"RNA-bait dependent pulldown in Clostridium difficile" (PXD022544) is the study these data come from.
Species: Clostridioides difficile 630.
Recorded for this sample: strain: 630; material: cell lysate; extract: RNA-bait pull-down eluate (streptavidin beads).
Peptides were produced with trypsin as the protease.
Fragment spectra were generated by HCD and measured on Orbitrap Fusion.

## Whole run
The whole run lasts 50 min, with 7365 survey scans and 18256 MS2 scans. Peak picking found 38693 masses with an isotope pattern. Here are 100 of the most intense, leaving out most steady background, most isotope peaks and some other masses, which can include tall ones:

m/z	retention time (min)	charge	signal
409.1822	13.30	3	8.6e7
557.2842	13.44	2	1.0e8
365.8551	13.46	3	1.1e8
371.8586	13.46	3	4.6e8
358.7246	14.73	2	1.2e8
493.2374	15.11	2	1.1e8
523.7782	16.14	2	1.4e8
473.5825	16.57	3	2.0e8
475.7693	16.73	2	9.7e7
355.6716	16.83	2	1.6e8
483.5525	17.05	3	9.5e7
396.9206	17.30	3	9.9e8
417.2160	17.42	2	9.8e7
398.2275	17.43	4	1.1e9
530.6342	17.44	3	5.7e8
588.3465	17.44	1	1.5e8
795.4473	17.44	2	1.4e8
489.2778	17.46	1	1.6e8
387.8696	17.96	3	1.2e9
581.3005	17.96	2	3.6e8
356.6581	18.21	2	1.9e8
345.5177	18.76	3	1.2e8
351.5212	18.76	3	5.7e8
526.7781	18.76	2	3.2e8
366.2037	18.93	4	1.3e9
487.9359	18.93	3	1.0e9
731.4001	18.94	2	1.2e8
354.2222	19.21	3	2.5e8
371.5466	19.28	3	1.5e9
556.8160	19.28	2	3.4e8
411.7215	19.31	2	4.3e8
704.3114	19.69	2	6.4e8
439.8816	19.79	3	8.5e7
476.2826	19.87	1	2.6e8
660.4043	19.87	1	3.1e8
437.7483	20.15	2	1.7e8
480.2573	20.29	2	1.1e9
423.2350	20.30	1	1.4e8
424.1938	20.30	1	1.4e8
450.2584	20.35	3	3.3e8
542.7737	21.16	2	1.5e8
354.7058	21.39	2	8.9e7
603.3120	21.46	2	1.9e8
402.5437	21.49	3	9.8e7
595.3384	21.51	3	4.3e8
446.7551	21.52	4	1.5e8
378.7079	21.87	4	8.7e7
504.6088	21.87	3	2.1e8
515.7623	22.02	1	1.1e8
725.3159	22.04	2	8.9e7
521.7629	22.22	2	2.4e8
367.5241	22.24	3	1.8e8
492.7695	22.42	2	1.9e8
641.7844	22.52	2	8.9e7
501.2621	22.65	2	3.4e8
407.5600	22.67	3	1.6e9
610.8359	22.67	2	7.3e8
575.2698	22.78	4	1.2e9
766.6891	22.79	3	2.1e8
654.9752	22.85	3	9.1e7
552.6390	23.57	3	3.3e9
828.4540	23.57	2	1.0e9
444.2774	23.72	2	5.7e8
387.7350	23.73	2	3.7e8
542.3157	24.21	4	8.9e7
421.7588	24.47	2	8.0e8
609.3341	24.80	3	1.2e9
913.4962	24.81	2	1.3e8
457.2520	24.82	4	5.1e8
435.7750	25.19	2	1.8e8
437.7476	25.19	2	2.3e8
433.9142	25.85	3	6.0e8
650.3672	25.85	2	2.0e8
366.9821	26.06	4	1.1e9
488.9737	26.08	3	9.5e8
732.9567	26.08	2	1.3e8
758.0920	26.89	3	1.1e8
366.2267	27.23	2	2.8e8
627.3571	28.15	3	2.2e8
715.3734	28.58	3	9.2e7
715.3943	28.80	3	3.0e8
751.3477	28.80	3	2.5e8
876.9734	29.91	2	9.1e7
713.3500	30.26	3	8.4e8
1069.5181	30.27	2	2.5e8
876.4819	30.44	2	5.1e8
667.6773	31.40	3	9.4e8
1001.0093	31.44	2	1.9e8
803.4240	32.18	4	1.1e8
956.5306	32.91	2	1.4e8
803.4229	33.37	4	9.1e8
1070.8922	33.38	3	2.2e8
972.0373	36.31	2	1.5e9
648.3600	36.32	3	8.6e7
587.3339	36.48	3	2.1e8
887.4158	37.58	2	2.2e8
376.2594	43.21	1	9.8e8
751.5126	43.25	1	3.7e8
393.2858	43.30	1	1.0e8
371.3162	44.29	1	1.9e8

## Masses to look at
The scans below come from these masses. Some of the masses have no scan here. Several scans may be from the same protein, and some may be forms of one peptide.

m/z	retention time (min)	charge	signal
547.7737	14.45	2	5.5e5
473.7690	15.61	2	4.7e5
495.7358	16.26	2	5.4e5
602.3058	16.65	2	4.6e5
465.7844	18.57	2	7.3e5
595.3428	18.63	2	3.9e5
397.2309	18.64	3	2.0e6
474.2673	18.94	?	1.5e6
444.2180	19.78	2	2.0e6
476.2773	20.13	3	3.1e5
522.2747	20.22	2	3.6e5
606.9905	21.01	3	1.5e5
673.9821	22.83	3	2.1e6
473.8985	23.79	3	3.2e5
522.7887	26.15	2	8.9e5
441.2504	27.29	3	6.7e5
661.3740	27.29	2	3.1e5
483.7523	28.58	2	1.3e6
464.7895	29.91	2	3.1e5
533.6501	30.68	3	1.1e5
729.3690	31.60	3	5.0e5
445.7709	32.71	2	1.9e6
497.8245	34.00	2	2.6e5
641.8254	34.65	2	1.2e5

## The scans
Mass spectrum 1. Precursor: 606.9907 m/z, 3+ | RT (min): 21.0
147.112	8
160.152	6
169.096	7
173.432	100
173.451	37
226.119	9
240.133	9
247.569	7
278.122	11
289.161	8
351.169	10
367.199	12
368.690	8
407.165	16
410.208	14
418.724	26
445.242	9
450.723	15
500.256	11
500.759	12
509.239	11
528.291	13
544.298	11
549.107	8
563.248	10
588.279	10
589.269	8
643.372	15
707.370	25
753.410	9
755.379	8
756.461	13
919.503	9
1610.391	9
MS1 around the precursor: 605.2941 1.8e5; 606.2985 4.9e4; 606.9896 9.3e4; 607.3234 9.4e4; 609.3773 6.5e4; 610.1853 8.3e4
What it could be:
1. RKENPQM[Oxidation]VIVVSAM[Oxidation]GK - 99%
Matched peaks: {"147.112": "y1", "351.169": "y3", "368.690": "b6-NH3(2+)", "445.242": "y5-CH4SO", "450.723": "b7(2+)", "500.256": "b8(2+)", "500.759": "b8(2+) iso1", "509.239": "y5", "528.291": "b4", "707.370": "y7", "753.410": "b6", "756.461": "y8-CH4SO"}

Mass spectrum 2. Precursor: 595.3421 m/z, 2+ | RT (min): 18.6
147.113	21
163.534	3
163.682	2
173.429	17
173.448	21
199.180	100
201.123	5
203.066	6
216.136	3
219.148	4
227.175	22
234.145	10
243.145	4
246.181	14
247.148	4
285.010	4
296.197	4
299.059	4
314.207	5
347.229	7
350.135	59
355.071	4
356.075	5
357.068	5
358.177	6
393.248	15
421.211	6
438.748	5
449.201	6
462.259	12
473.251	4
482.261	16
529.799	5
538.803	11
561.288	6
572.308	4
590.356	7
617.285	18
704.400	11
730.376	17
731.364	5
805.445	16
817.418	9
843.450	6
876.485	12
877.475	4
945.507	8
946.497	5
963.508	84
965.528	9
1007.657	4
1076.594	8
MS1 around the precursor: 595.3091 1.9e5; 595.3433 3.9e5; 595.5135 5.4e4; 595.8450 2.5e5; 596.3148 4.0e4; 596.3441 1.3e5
What it could be:
1. IISATNKDLSK - 99%
Matched peaks: {"147.113": "y1", "199.180": "a2", "201.123": "int. IS", "216.136": "y2-H2O", "227.175": "b2", "234.145": "y2", "243.145": "int. NK", "296.197": "b3-H2O", "314.207": "b3", "347.229": "y3", "438.748": "y8(2+)", "462.259": "y4", "473.251": "y9-H2O(2+)", "482.261": "y9(2+)", "529.799": "y10-H2O(2+)", "538.803": "y10(2+)", "590.356": "y5", "704.400": "y6", "805.445": "y7", "843.450": "b8", "876.485": "y8", "945.507": "y9-H2O", "946.497": "y9-NH3", "963.508": "y9", "1076.594": "y10"}

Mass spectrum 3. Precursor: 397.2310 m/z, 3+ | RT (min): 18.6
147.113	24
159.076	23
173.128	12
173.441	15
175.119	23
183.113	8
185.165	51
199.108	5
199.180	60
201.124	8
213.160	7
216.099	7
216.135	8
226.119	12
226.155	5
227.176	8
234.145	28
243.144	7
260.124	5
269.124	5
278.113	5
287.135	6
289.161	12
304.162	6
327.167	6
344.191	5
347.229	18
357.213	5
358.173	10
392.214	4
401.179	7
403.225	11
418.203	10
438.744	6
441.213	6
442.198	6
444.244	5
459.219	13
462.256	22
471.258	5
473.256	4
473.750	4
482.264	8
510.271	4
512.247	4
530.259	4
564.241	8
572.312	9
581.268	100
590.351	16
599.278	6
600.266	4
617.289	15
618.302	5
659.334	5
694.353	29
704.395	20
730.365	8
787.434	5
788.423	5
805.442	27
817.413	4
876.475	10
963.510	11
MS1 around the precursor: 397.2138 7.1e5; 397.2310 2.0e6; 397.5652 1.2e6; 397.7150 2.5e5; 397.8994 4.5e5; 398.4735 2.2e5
The same neutral mass as scan 2, at another charge and at about the same time. Shared peaks include scan 2's y4, y5, y6, y7, y8, y8(2+), y9 and y9(2+).
What it could be:
1. IISATNKDLSK - 99%
Matched peaks: {"147.113": "y1", "199.180": "a2", "216.135": "y2-H2O", "227.176": "b2", "234.145": "y2", "260.124": "int. SAT", "269.124": "int. ATN-H2O", "287.135": "int. ATN", "344.191": "y6-NH3(2+)", "347.229": "y3", "357.213": "int. KDL", "358.173": "int. NKD", "403.225": "y7(2+)", "438.744": "y8(2+)", "444.244": "y4-H2O", "459.219": "int. TNKD", "462.256": "y4", "471.258": "int. NKDL", "473.256": "y9-H2O(2+)", "473.750": "y9-NH3(2+)", "482.264": "y9(2+)", "590.351": "y5", "704.395": "y6", "787.434": "y7-H2O", "788.423": "y7-NH3", "805.442": "y7", "876.475": "y8", "963.510": "y9"}

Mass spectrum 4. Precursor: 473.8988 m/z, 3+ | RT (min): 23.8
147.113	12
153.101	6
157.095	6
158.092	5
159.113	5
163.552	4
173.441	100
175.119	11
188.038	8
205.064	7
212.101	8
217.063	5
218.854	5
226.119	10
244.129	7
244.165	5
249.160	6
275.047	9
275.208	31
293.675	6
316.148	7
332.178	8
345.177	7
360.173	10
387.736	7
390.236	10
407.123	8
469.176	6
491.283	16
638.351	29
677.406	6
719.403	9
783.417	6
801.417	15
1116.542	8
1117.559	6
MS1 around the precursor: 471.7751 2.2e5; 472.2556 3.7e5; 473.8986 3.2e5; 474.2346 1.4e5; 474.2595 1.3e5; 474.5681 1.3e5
What it could be:
1. VGM[Oxidation]SDLYFTDKK - 99%
Matched peaks: {"147.113": "y1", "157.095": "b2", "275.208": "y2", "316.148": "int. SDL", "345.177": "int. TDK", "390.236": "y3", "407.123": "int. GM[Oxidation]SD", "491.283": "y4", "638.351": "y5", "801.417": "y6", "1116.542": "y9"}

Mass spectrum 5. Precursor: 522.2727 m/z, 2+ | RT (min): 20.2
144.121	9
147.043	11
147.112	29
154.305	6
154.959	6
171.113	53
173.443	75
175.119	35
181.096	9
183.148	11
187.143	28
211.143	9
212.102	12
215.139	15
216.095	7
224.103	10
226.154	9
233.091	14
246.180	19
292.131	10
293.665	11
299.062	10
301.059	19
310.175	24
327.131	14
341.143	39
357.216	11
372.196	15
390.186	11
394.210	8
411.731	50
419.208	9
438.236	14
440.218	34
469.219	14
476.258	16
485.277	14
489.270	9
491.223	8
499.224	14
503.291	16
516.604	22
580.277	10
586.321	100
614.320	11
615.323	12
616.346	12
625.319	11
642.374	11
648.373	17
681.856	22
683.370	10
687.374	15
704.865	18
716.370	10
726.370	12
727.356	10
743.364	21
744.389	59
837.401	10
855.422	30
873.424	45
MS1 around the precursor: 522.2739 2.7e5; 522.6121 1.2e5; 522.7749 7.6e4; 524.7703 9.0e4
What it could be:
1. GLEGTPNEVK - 99%
Matched peaks: {"147.112": "y1", "171.113": "b2", "246.180": "y2", "293.665": "y5(2+)", "341.143": "int. PNE", "357.216": "y3-H2O", "440.218": "b5-H2O", "489.270": "y4", "586.321": "y5", "687.374": "y6", "726.370": "y7-H2O", "727.356": "y7-NH3", "744.389": "y7", "855.422": "y8-H2O", "873.424": "y8"}

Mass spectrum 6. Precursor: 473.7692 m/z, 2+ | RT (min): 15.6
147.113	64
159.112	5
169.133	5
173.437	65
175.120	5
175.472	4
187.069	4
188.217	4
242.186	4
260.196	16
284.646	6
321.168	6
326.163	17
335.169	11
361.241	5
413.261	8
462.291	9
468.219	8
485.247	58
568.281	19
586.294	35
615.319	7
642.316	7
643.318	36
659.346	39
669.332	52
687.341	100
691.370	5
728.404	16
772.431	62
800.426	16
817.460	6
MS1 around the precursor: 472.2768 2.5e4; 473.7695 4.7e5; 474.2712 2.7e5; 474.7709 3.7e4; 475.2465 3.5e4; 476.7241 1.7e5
What it could be:
1. RVGGDTTIK - 99%
Matched peaks: {"147.113": "y1", "242.186": "y2-H2O", "260.196": "y2", "284.646": "b6-H2O(2+)", "335.169": "b7-H2O(2+)", "361.241": "y3", "462.291": "y4", "468.219": "b5-NH3", "485.247": "b5", "568.281": "b6-H2O", "586.294": "b6", "659.346": "a7", "669.332": "b7-H2O", "687.341": "b7", "772.431": "a8", "800.426": "b8"}

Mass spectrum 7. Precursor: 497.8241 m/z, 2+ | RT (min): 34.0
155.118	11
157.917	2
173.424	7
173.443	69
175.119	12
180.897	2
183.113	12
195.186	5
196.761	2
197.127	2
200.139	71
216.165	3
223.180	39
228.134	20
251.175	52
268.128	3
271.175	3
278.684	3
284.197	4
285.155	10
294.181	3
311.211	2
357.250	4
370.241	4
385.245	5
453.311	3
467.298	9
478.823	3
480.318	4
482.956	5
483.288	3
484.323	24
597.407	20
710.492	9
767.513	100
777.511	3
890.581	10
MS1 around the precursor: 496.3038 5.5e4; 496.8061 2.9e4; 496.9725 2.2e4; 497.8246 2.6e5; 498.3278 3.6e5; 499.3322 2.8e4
What it could be:
1. NIGILPVLR - 99%
Matched peaks: {"175.119": "y1", "197.127": "int. PV", "200.139": "a2", "228.134": "b2", "268.128": "b3-NH3", "271.175": "y2-NH3", "284.197": "int. IGI", "285.155": "b3", "370.241": "y3-NH3", "467.298": "y4-NH3", "484.323": "y4", "597.407": "y5", "710.492": "y6", "767.513": "y7"}

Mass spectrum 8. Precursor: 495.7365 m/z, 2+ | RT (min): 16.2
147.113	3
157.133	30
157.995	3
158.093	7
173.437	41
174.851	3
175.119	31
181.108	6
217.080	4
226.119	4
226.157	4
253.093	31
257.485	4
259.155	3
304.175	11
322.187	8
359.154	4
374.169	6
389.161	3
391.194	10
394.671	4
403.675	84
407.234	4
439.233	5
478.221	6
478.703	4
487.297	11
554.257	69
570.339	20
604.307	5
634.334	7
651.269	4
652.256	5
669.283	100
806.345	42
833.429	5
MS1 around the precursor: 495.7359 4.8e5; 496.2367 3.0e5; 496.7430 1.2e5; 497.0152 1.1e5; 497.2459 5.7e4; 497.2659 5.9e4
What it could be:
1. AIHDYSER - 99%
Matched peaks: {"157.133": "a2", "158.093": "y1-NH3", "175.119": "y1", "217.080": "int. SE", "253.093": "int. HD", "304.175": "b3-H2O", "322.187": "b3", "374.169": "y3-NH3", "391.194": "y3", "394.671": "y6-H2O(2+)", "403.675": "y6(2+)", "554.257": "y4", "651.269": "y5-H2O", "652.256": "y5-NH3", "669.283": "y5", "806.345": "y6"}

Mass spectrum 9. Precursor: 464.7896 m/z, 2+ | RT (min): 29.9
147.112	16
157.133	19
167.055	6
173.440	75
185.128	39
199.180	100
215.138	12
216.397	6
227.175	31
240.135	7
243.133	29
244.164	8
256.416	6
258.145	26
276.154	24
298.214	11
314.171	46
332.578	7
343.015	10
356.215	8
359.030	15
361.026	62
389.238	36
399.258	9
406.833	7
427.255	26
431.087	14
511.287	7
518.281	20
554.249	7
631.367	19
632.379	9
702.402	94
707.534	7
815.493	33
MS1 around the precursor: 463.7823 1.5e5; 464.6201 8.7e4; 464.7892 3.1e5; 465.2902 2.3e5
What it could be:
1. ILALELEK - 99%
Matched peaks: {"147.112": "y1", "157.133": "int. LA-CO", "185.128": "int. LA", "199.180": "a2", "215.138": "int. LE-CO", "227.175": "b2", "243.133": "int. LE", "258.145": "y2-H2O", "276.154": "y2", "298.214": "b3", "314.171": "int. ALE", "356.215": "int. LEL", "389.238": "y3", "427.255": "int. LALE", "518.281": "y4", "631.367": "y5", "702.402": "y6", "815.493": "y7"}

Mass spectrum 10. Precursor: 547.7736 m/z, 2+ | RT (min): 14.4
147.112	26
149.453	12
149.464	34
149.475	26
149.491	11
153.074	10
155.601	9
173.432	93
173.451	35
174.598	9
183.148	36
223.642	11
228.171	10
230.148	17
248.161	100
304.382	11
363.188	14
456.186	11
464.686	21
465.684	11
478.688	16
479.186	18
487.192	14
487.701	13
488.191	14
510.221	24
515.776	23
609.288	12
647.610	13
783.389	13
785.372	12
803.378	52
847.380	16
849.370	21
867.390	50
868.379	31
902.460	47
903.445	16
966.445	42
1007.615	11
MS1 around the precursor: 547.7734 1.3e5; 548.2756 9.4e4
What it could be:
1. KVEEVM[Oxidation]DTK - 99%
Matched peaks: {"147.112": "y1", "228.171": "b2", "230.148": "y2-H2O", "248.161": "y2", "363.188": "y3", "510.221": "y4", "515.776": "prec-CH4SO(2+)", "609.288": "y5", "783.389": "b7-CH4SO", "803.378": "y7-CH4SO", "847.380": "b7", "849.370": "y7-H2O", "966.445": "y8"}

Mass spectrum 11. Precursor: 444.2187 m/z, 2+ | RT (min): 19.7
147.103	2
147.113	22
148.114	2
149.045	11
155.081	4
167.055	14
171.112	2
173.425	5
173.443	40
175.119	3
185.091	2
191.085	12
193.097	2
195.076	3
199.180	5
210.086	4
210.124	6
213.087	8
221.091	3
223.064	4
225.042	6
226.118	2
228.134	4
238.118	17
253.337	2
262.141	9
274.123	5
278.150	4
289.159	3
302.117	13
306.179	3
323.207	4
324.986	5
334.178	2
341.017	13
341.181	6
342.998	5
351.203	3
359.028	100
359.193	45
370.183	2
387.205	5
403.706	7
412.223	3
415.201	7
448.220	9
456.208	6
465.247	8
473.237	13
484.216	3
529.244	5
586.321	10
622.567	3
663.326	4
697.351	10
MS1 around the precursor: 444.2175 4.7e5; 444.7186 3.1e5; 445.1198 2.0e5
What it could be: unknown

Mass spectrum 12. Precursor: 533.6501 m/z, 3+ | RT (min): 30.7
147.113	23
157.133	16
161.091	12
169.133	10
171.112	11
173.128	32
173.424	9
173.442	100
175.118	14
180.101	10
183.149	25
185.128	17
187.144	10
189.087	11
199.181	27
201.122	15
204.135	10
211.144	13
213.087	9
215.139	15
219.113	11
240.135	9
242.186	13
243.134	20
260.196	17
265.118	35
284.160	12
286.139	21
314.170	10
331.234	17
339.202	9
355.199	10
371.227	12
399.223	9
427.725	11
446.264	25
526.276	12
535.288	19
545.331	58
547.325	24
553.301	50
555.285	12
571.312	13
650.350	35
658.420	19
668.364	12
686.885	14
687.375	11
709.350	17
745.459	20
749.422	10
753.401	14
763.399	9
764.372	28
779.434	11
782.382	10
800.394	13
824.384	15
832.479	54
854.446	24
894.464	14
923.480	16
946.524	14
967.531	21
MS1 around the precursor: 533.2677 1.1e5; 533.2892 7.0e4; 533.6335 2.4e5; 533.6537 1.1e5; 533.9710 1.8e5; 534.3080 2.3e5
What it could be:
1. ILALELEKVNDTLK - 90%
Matched peaks: {"147.113": "y1", "199.181": "a2", "242.186": "y2-H2O", "260.196": "y2", "686.885": "y12(2+)", "946.524": "y8"}
Likely also present: EALKEPVSSIVDAIK (3+), giving b3 314.170, y3 331.234, y4 446.264, y5 545.331, b5 571.312, b6 668.364, y8 832.479

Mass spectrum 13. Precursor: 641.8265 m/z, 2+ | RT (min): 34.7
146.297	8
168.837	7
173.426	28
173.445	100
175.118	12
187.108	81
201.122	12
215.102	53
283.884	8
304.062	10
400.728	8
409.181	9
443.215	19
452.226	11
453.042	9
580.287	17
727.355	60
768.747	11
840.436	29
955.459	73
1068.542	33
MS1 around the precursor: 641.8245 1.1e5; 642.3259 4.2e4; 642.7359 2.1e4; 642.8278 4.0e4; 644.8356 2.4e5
What it could be:
1. DVIDIFQNYR - 99%
Matched peaks: {"175.118": "y1", "187.108": "a2", "215.102": "b2", "443.215": "b4", "452.226": "y3", "580.287": "y4", "727.355": "y5", "840.436": "y6", "955.459": "y7", "1068.542": "y8"}

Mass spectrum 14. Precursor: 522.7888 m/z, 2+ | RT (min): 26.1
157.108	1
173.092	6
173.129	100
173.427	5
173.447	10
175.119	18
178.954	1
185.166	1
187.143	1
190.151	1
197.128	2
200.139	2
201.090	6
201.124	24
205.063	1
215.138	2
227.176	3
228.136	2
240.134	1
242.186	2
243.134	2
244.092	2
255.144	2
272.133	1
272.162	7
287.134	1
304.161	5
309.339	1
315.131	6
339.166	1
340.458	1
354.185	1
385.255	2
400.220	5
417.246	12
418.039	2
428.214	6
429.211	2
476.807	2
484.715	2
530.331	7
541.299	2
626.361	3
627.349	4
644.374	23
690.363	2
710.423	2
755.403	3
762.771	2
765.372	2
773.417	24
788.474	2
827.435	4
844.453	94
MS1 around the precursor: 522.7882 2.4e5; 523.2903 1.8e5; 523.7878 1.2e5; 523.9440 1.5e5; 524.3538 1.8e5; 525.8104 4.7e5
What it could be:
1. SIAENIIER - 99%
Matched peaks: {"157.108": "y1-H2O", "173.129": "a2", "175.119": "y1", "200.139": "int. NI-CO", "201.124": "b2", "215.138": "int. IE-CO", "227.176": "int. II", "228.136": "int. NI", "243.134": "int. IE", "244.092": "int. EN", "272.162": "b3", "287.134": "y2-NH3", "304.161": "y2", "315.131": "int. AEN", "400.220": "y3-NH3", "417.246": "y3", "428.214": "int. IAEN", "530.331": "y4", "626.361": "y5-H2O", "627.349": "y5-NH3", "644.374": "y5", "755.403": "y6-H2O", "773.417": "y6", "844.453": "y7"}

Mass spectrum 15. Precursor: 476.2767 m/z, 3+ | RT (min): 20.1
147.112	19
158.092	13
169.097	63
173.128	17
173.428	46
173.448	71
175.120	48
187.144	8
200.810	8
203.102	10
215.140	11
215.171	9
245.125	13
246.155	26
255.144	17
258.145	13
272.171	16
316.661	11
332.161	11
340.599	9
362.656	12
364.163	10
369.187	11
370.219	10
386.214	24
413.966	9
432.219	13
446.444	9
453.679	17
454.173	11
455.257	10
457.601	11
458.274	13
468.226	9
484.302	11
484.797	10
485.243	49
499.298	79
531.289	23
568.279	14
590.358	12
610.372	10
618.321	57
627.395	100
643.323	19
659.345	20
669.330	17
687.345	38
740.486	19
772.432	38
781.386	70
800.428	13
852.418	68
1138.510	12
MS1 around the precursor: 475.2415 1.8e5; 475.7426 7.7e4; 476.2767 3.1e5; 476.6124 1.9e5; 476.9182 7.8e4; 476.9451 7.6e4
Relative to scan 6, this peptide measures about 480.28 Da heavier. Shared peaks include that scan's b5, b7 and b8. Moved by the same mass: scan 6's y1 to 627.395 (y5 here), y2 to 740.486 (y6 here).
What it could be:
1. RVGGDTTIKINPR - 99%
Matched peaks: {"158.092": "y1-NH3", "175.120": "y1", "255.144": "y2-NH3", "272.171": "y2", "369.187": "y3-NH3", "370.219": "b4", "386.214": "y3", "468.226": "b5-NH3", "485.243": "b5", "499.298": "y4", "568.279": "b6-H2O", "610.372": "y5-NH3", "627.395": "y5", "659.345": "a7", "669.330": "b7-H2O", "687.345": "b7", "740.486": "y6", "772.432": "a8", "800.428": "b8"}

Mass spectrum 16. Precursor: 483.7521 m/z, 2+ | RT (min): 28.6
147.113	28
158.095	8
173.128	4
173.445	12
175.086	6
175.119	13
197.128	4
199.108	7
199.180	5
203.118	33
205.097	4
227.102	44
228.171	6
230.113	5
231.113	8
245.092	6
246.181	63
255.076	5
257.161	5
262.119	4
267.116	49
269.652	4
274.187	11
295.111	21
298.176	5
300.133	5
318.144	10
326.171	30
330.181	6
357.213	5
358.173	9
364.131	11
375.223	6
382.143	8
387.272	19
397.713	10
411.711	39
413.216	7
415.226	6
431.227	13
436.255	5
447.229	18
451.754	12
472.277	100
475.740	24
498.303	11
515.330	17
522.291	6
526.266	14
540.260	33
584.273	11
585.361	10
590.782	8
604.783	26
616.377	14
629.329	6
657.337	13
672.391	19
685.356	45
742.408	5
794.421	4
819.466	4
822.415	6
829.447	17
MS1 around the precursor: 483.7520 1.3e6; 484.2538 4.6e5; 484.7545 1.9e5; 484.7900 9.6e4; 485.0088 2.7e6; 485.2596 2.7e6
What it could be:
1. M[Oxidation]FSIPEVK - 99%
Matched peaks: {"147.113": "y1", "228.171": "y2-H2O", "231.113": "b2-CH4SO", "246.181": "y2", "267.116": "a2", "295.111": "b2", "298.176": "int. SIP", "318.144": "b3-CH4SO", "326.171": "int. PEV", "357.213": "y3-H2O", "364.131": "b3-H2O", "375.223": "y3", "382.143": "b3", "431.227": "b4-CH4SO", "451.754": "prec-CH4SO(2+)", "472.277": "y4", "585.361": "y5", "672.391": "y6", "819.466": "y7"}

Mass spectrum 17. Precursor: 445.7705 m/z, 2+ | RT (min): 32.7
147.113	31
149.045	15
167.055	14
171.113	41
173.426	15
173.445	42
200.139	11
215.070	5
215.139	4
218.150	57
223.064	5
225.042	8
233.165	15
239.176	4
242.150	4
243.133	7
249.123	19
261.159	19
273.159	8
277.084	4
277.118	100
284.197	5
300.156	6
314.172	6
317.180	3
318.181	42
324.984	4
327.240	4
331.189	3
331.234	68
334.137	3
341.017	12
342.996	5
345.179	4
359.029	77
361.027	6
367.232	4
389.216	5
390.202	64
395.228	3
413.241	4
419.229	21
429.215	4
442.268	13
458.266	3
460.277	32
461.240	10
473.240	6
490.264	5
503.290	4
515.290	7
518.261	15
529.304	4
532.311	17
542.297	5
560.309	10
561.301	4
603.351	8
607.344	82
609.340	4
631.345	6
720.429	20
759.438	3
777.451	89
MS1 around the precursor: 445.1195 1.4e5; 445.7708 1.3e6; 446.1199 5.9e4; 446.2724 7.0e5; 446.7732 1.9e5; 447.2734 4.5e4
What it could be:
1. IGIFELAK - 99%
Matched peaks: {"147.113": "y1", "171.113": "b2", "200.139": "y2-H2O", "215.139": "int. EL-CO", "218.150": "y2", "233.165": "int. IF-CO", "243.133": "int. EL", "249.123": "int. FE-CO", "261.159": "int. IF", "277.118": "int. FE", "284.197": "b3", "314.172": "int. ELA", "318.181": "int. GIF", "331.234": "y3", "390.202": "int. IFE", "442.268": "y4-H2O", "460.277": "y4", "461.240": "int. FELA", "503.290": "int. IFEL", "532.311": "a5", "542.297": "b5-H2O", "560.309": "b5", "607.344": "y5", "720.429": "y6", "759.438": "y7-H2O", "777.451": "y7"}

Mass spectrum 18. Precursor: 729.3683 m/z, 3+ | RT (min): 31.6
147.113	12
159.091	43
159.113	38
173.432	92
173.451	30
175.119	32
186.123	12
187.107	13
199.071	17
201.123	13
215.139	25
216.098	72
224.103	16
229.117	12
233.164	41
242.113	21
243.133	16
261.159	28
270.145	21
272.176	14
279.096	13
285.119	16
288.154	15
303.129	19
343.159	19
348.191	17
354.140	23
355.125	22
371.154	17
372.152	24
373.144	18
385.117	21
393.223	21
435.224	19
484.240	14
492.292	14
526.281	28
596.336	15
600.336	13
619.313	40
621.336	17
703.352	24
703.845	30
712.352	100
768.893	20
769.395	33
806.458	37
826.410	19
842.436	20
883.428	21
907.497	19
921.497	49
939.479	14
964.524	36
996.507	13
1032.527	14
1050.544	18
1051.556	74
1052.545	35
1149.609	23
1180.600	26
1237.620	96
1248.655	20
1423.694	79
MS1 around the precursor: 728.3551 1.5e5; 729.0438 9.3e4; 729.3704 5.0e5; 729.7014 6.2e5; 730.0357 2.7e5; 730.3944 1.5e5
What it could be:
1. TNSSIFIWGESGTGKEVFAR - 99%
Matched peaks: {"159.091": "W immonium", "175.119": "y1", "186.123": "int. GK", "199.071": "b2-NH3", "201.123": "int. SI", "216.098": "b2", "229.117": "int. EV", "233.164": "int. IF-CO", "261.159": "int. IF", "270.145": "int. SSI-H2O", "285.119": "b3-H2O", "288.154": "int. SSI", "303.129": "b3", "348.191": "int. SIF", "372.152": "b4-H2O", "393.223": "y3", "435.224": "int. SSIF", "492.292": "y4", "526.281": "y10(2+)", "619.313": "y12(2+)", "621.336": "y5", "703.352": "y13-H2O(2+)", "703.845": "y13-NH3(2+)", "712.352": "y13(2+)", "768.893": "y14(2+)", "769.395": "y14(2+) iso1", "806.458": "y7", "842.436": "y15(2+)", "907.497": "y8", "964.524": "y9", "1051.556": "y10", "1180.600": "y11", "1237.620": "y12", "1423.694": "y13"}

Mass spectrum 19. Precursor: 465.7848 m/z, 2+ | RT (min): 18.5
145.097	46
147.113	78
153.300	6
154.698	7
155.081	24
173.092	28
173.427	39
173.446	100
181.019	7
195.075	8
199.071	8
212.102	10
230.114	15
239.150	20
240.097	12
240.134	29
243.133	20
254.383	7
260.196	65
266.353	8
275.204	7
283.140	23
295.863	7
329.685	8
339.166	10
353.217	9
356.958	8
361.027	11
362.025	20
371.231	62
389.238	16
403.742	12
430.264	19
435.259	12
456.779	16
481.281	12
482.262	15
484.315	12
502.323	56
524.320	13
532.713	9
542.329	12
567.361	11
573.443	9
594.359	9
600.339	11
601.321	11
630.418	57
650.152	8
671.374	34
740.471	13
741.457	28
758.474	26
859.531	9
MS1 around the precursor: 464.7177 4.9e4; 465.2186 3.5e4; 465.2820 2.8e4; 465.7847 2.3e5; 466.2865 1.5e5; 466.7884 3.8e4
What it could be:
1. ATQKIEIK - 99%
Matched peaks: {"145.097": "a2", "147.113": "y1", "155.081": "b2-H2O", "173.092": "b2", "212.102": "int. TQ-H2O", "230.114": "int. TQ", "243.133": "int. IE", "260.196": "y2", "283.140": "b3-H2O", "371.231": "y3-H2O", "389.238": "y3", "430.264": "y7(2+)", "456.779": "prec-H2O(2+)", "484.315": "y4-H2O", "502.323": "y4", "524.320": "b5-H2O", "542.329": "b5", "630.418": "y5", "671.374": "b6", "740.471": "y6-H2O", "741.457": "y6-NH3", "758.474": "y6", "859.531": "y7"}

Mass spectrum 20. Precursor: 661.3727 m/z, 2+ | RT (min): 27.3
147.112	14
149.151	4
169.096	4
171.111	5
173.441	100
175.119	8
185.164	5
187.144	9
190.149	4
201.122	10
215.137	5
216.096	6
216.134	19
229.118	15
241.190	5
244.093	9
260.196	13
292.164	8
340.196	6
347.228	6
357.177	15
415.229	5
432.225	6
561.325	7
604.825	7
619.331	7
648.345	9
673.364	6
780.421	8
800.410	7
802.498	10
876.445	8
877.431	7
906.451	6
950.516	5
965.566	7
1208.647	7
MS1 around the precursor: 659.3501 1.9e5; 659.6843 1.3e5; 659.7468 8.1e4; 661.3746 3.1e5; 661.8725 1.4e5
What it could be:
1. IDQYKIDVSKI - 99%
Matched peaks: {"201.122": "a2", "229.118": "b2", "260.196": "y2", "347.228": "y3", "357.177": "b3", "561.325": "y5", "604.825": "y10(2+)", "802.498": "y7", "876.445": "b7", "965.566": "y8", "1208.647": "y10"}

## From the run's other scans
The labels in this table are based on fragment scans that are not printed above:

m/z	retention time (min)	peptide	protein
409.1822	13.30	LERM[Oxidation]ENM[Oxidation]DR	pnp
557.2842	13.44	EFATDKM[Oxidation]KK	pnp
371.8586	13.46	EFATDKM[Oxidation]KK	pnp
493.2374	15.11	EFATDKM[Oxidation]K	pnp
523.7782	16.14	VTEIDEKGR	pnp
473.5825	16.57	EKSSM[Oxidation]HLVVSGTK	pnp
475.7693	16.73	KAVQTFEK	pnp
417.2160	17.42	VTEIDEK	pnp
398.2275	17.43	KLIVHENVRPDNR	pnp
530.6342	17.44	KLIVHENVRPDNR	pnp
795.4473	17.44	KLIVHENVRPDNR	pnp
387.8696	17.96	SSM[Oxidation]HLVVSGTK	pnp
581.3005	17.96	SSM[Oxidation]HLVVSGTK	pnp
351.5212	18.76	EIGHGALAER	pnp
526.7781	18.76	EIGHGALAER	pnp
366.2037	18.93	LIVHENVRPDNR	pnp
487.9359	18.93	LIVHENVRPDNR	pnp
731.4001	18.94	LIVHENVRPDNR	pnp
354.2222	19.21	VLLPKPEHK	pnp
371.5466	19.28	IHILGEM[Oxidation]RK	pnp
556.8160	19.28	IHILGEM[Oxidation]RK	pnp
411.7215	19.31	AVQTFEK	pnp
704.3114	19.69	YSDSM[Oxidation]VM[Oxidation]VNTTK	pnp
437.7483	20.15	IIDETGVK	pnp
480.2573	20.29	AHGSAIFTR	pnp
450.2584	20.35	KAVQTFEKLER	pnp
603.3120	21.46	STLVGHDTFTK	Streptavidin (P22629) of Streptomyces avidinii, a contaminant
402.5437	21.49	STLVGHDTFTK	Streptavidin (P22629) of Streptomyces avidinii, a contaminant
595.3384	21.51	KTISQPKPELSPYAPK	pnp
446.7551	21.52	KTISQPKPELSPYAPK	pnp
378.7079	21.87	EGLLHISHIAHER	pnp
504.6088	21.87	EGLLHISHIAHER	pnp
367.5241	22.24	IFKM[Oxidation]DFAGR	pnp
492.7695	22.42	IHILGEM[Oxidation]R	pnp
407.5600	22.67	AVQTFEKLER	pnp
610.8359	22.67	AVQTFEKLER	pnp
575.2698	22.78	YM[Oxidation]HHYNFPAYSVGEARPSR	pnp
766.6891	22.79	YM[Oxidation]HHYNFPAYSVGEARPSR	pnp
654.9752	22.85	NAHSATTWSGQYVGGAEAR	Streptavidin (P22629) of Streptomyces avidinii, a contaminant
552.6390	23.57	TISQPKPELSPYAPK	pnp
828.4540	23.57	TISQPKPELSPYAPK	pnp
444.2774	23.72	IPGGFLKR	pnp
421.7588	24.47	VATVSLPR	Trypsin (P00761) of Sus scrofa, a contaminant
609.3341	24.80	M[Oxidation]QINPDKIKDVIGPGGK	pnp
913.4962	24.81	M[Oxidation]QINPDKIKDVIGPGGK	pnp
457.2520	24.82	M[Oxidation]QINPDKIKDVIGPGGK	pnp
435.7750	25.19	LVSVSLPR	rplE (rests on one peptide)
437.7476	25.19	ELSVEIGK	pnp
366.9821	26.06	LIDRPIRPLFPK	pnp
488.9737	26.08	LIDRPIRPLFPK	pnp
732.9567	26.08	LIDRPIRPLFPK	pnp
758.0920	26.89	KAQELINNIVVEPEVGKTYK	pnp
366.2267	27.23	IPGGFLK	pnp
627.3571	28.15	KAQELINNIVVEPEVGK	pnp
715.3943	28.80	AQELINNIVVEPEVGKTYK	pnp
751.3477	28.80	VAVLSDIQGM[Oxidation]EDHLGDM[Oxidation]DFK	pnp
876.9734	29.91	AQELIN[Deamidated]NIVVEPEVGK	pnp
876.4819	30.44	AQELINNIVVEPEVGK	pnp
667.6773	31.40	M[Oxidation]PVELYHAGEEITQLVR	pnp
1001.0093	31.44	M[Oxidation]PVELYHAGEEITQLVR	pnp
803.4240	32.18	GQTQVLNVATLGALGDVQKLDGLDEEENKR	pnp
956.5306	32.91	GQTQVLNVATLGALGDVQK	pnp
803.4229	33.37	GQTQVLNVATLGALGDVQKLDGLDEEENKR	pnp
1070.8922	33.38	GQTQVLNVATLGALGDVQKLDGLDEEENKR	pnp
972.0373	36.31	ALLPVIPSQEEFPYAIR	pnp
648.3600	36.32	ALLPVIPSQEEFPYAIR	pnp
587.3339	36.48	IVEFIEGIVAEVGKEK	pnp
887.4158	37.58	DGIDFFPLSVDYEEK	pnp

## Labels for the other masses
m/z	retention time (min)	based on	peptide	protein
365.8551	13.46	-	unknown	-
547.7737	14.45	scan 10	KVEEVM[Oxidation]DTK	prdR
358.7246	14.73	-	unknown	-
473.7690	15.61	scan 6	RVGGDTTIK	prdR
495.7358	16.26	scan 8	AIHDYSER	prdR
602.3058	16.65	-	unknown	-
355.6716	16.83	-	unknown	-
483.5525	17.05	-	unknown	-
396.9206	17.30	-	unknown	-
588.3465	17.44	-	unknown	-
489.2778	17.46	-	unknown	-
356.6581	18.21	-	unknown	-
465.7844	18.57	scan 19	ATQKIEIK	prdR
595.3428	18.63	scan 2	IISATNKDLSK	prdR
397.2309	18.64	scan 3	IISATNKDLSK	prdR
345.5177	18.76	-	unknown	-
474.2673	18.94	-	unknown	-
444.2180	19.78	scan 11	unknown	-
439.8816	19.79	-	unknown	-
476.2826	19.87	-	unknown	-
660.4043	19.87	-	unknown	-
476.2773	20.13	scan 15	RVGGDTTIKINPR	prdR
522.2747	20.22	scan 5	GLEGTPNEVK	Coenzyme F420:L-glutamate ligase-like domain-containing protein (Q187R2)
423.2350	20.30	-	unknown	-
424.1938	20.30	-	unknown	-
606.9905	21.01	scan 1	RKENPQM[Oxidation]VIVVSAM[Oxidation]GK	lysC
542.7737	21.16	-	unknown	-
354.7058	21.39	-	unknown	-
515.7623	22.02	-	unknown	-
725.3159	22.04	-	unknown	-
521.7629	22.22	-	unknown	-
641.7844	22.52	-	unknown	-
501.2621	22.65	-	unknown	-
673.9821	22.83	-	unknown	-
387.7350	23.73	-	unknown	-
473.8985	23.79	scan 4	VGM[Oxidation]SDLYFTDKK	prdR
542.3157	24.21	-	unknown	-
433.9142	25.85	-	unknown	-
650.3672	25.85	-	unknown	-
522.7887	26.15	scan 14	SIAENIIER	lysC
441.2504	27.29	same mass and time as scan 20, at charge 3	IDQYKIDVSKI	prdR
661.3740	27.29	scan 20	IDQYKIDVSKI	prdR
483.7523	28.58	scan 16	M[Oxidation]FSIPEVK	prdR
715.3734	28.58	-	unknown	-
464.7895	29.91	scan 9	ILALELEK	prdR
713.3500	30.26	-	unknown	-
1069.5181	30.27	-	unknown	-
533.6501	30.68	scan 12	ILALELEKVNDTLK	prdR
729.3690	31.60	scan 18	TNSSIFIWGESGTGKEVFAR	prdR
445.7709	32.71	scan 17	IGIFELAK	prdR
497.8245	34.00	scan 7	NIGILPVLR	prdR
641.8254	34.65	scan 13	DVIDIFQNYR	prdR
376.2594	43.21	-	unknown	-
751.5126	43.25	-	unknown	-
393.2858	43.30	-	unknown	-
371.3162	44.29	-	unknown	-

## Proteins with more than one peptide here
- Scans 1 and 14: 2 peptides of Aspartokinase (lysC, Q188C0). These scans cover residues 21-45 of its 397 residues.
- Scans 2, 3, 4, 6, 7, 8, 9, 10, 12, 13, 15, 16, 17, 18, 19 and 20: 15 peptides of Transcriptional regulator, sigma-54-dependent (prdR, Q17ZY8). These scans cover residues 1-17, 103-111, 199-210, 243-256, 293-320, 358-365, 396-419, 476-485, 538-545 and 576-586 of its 586 residues.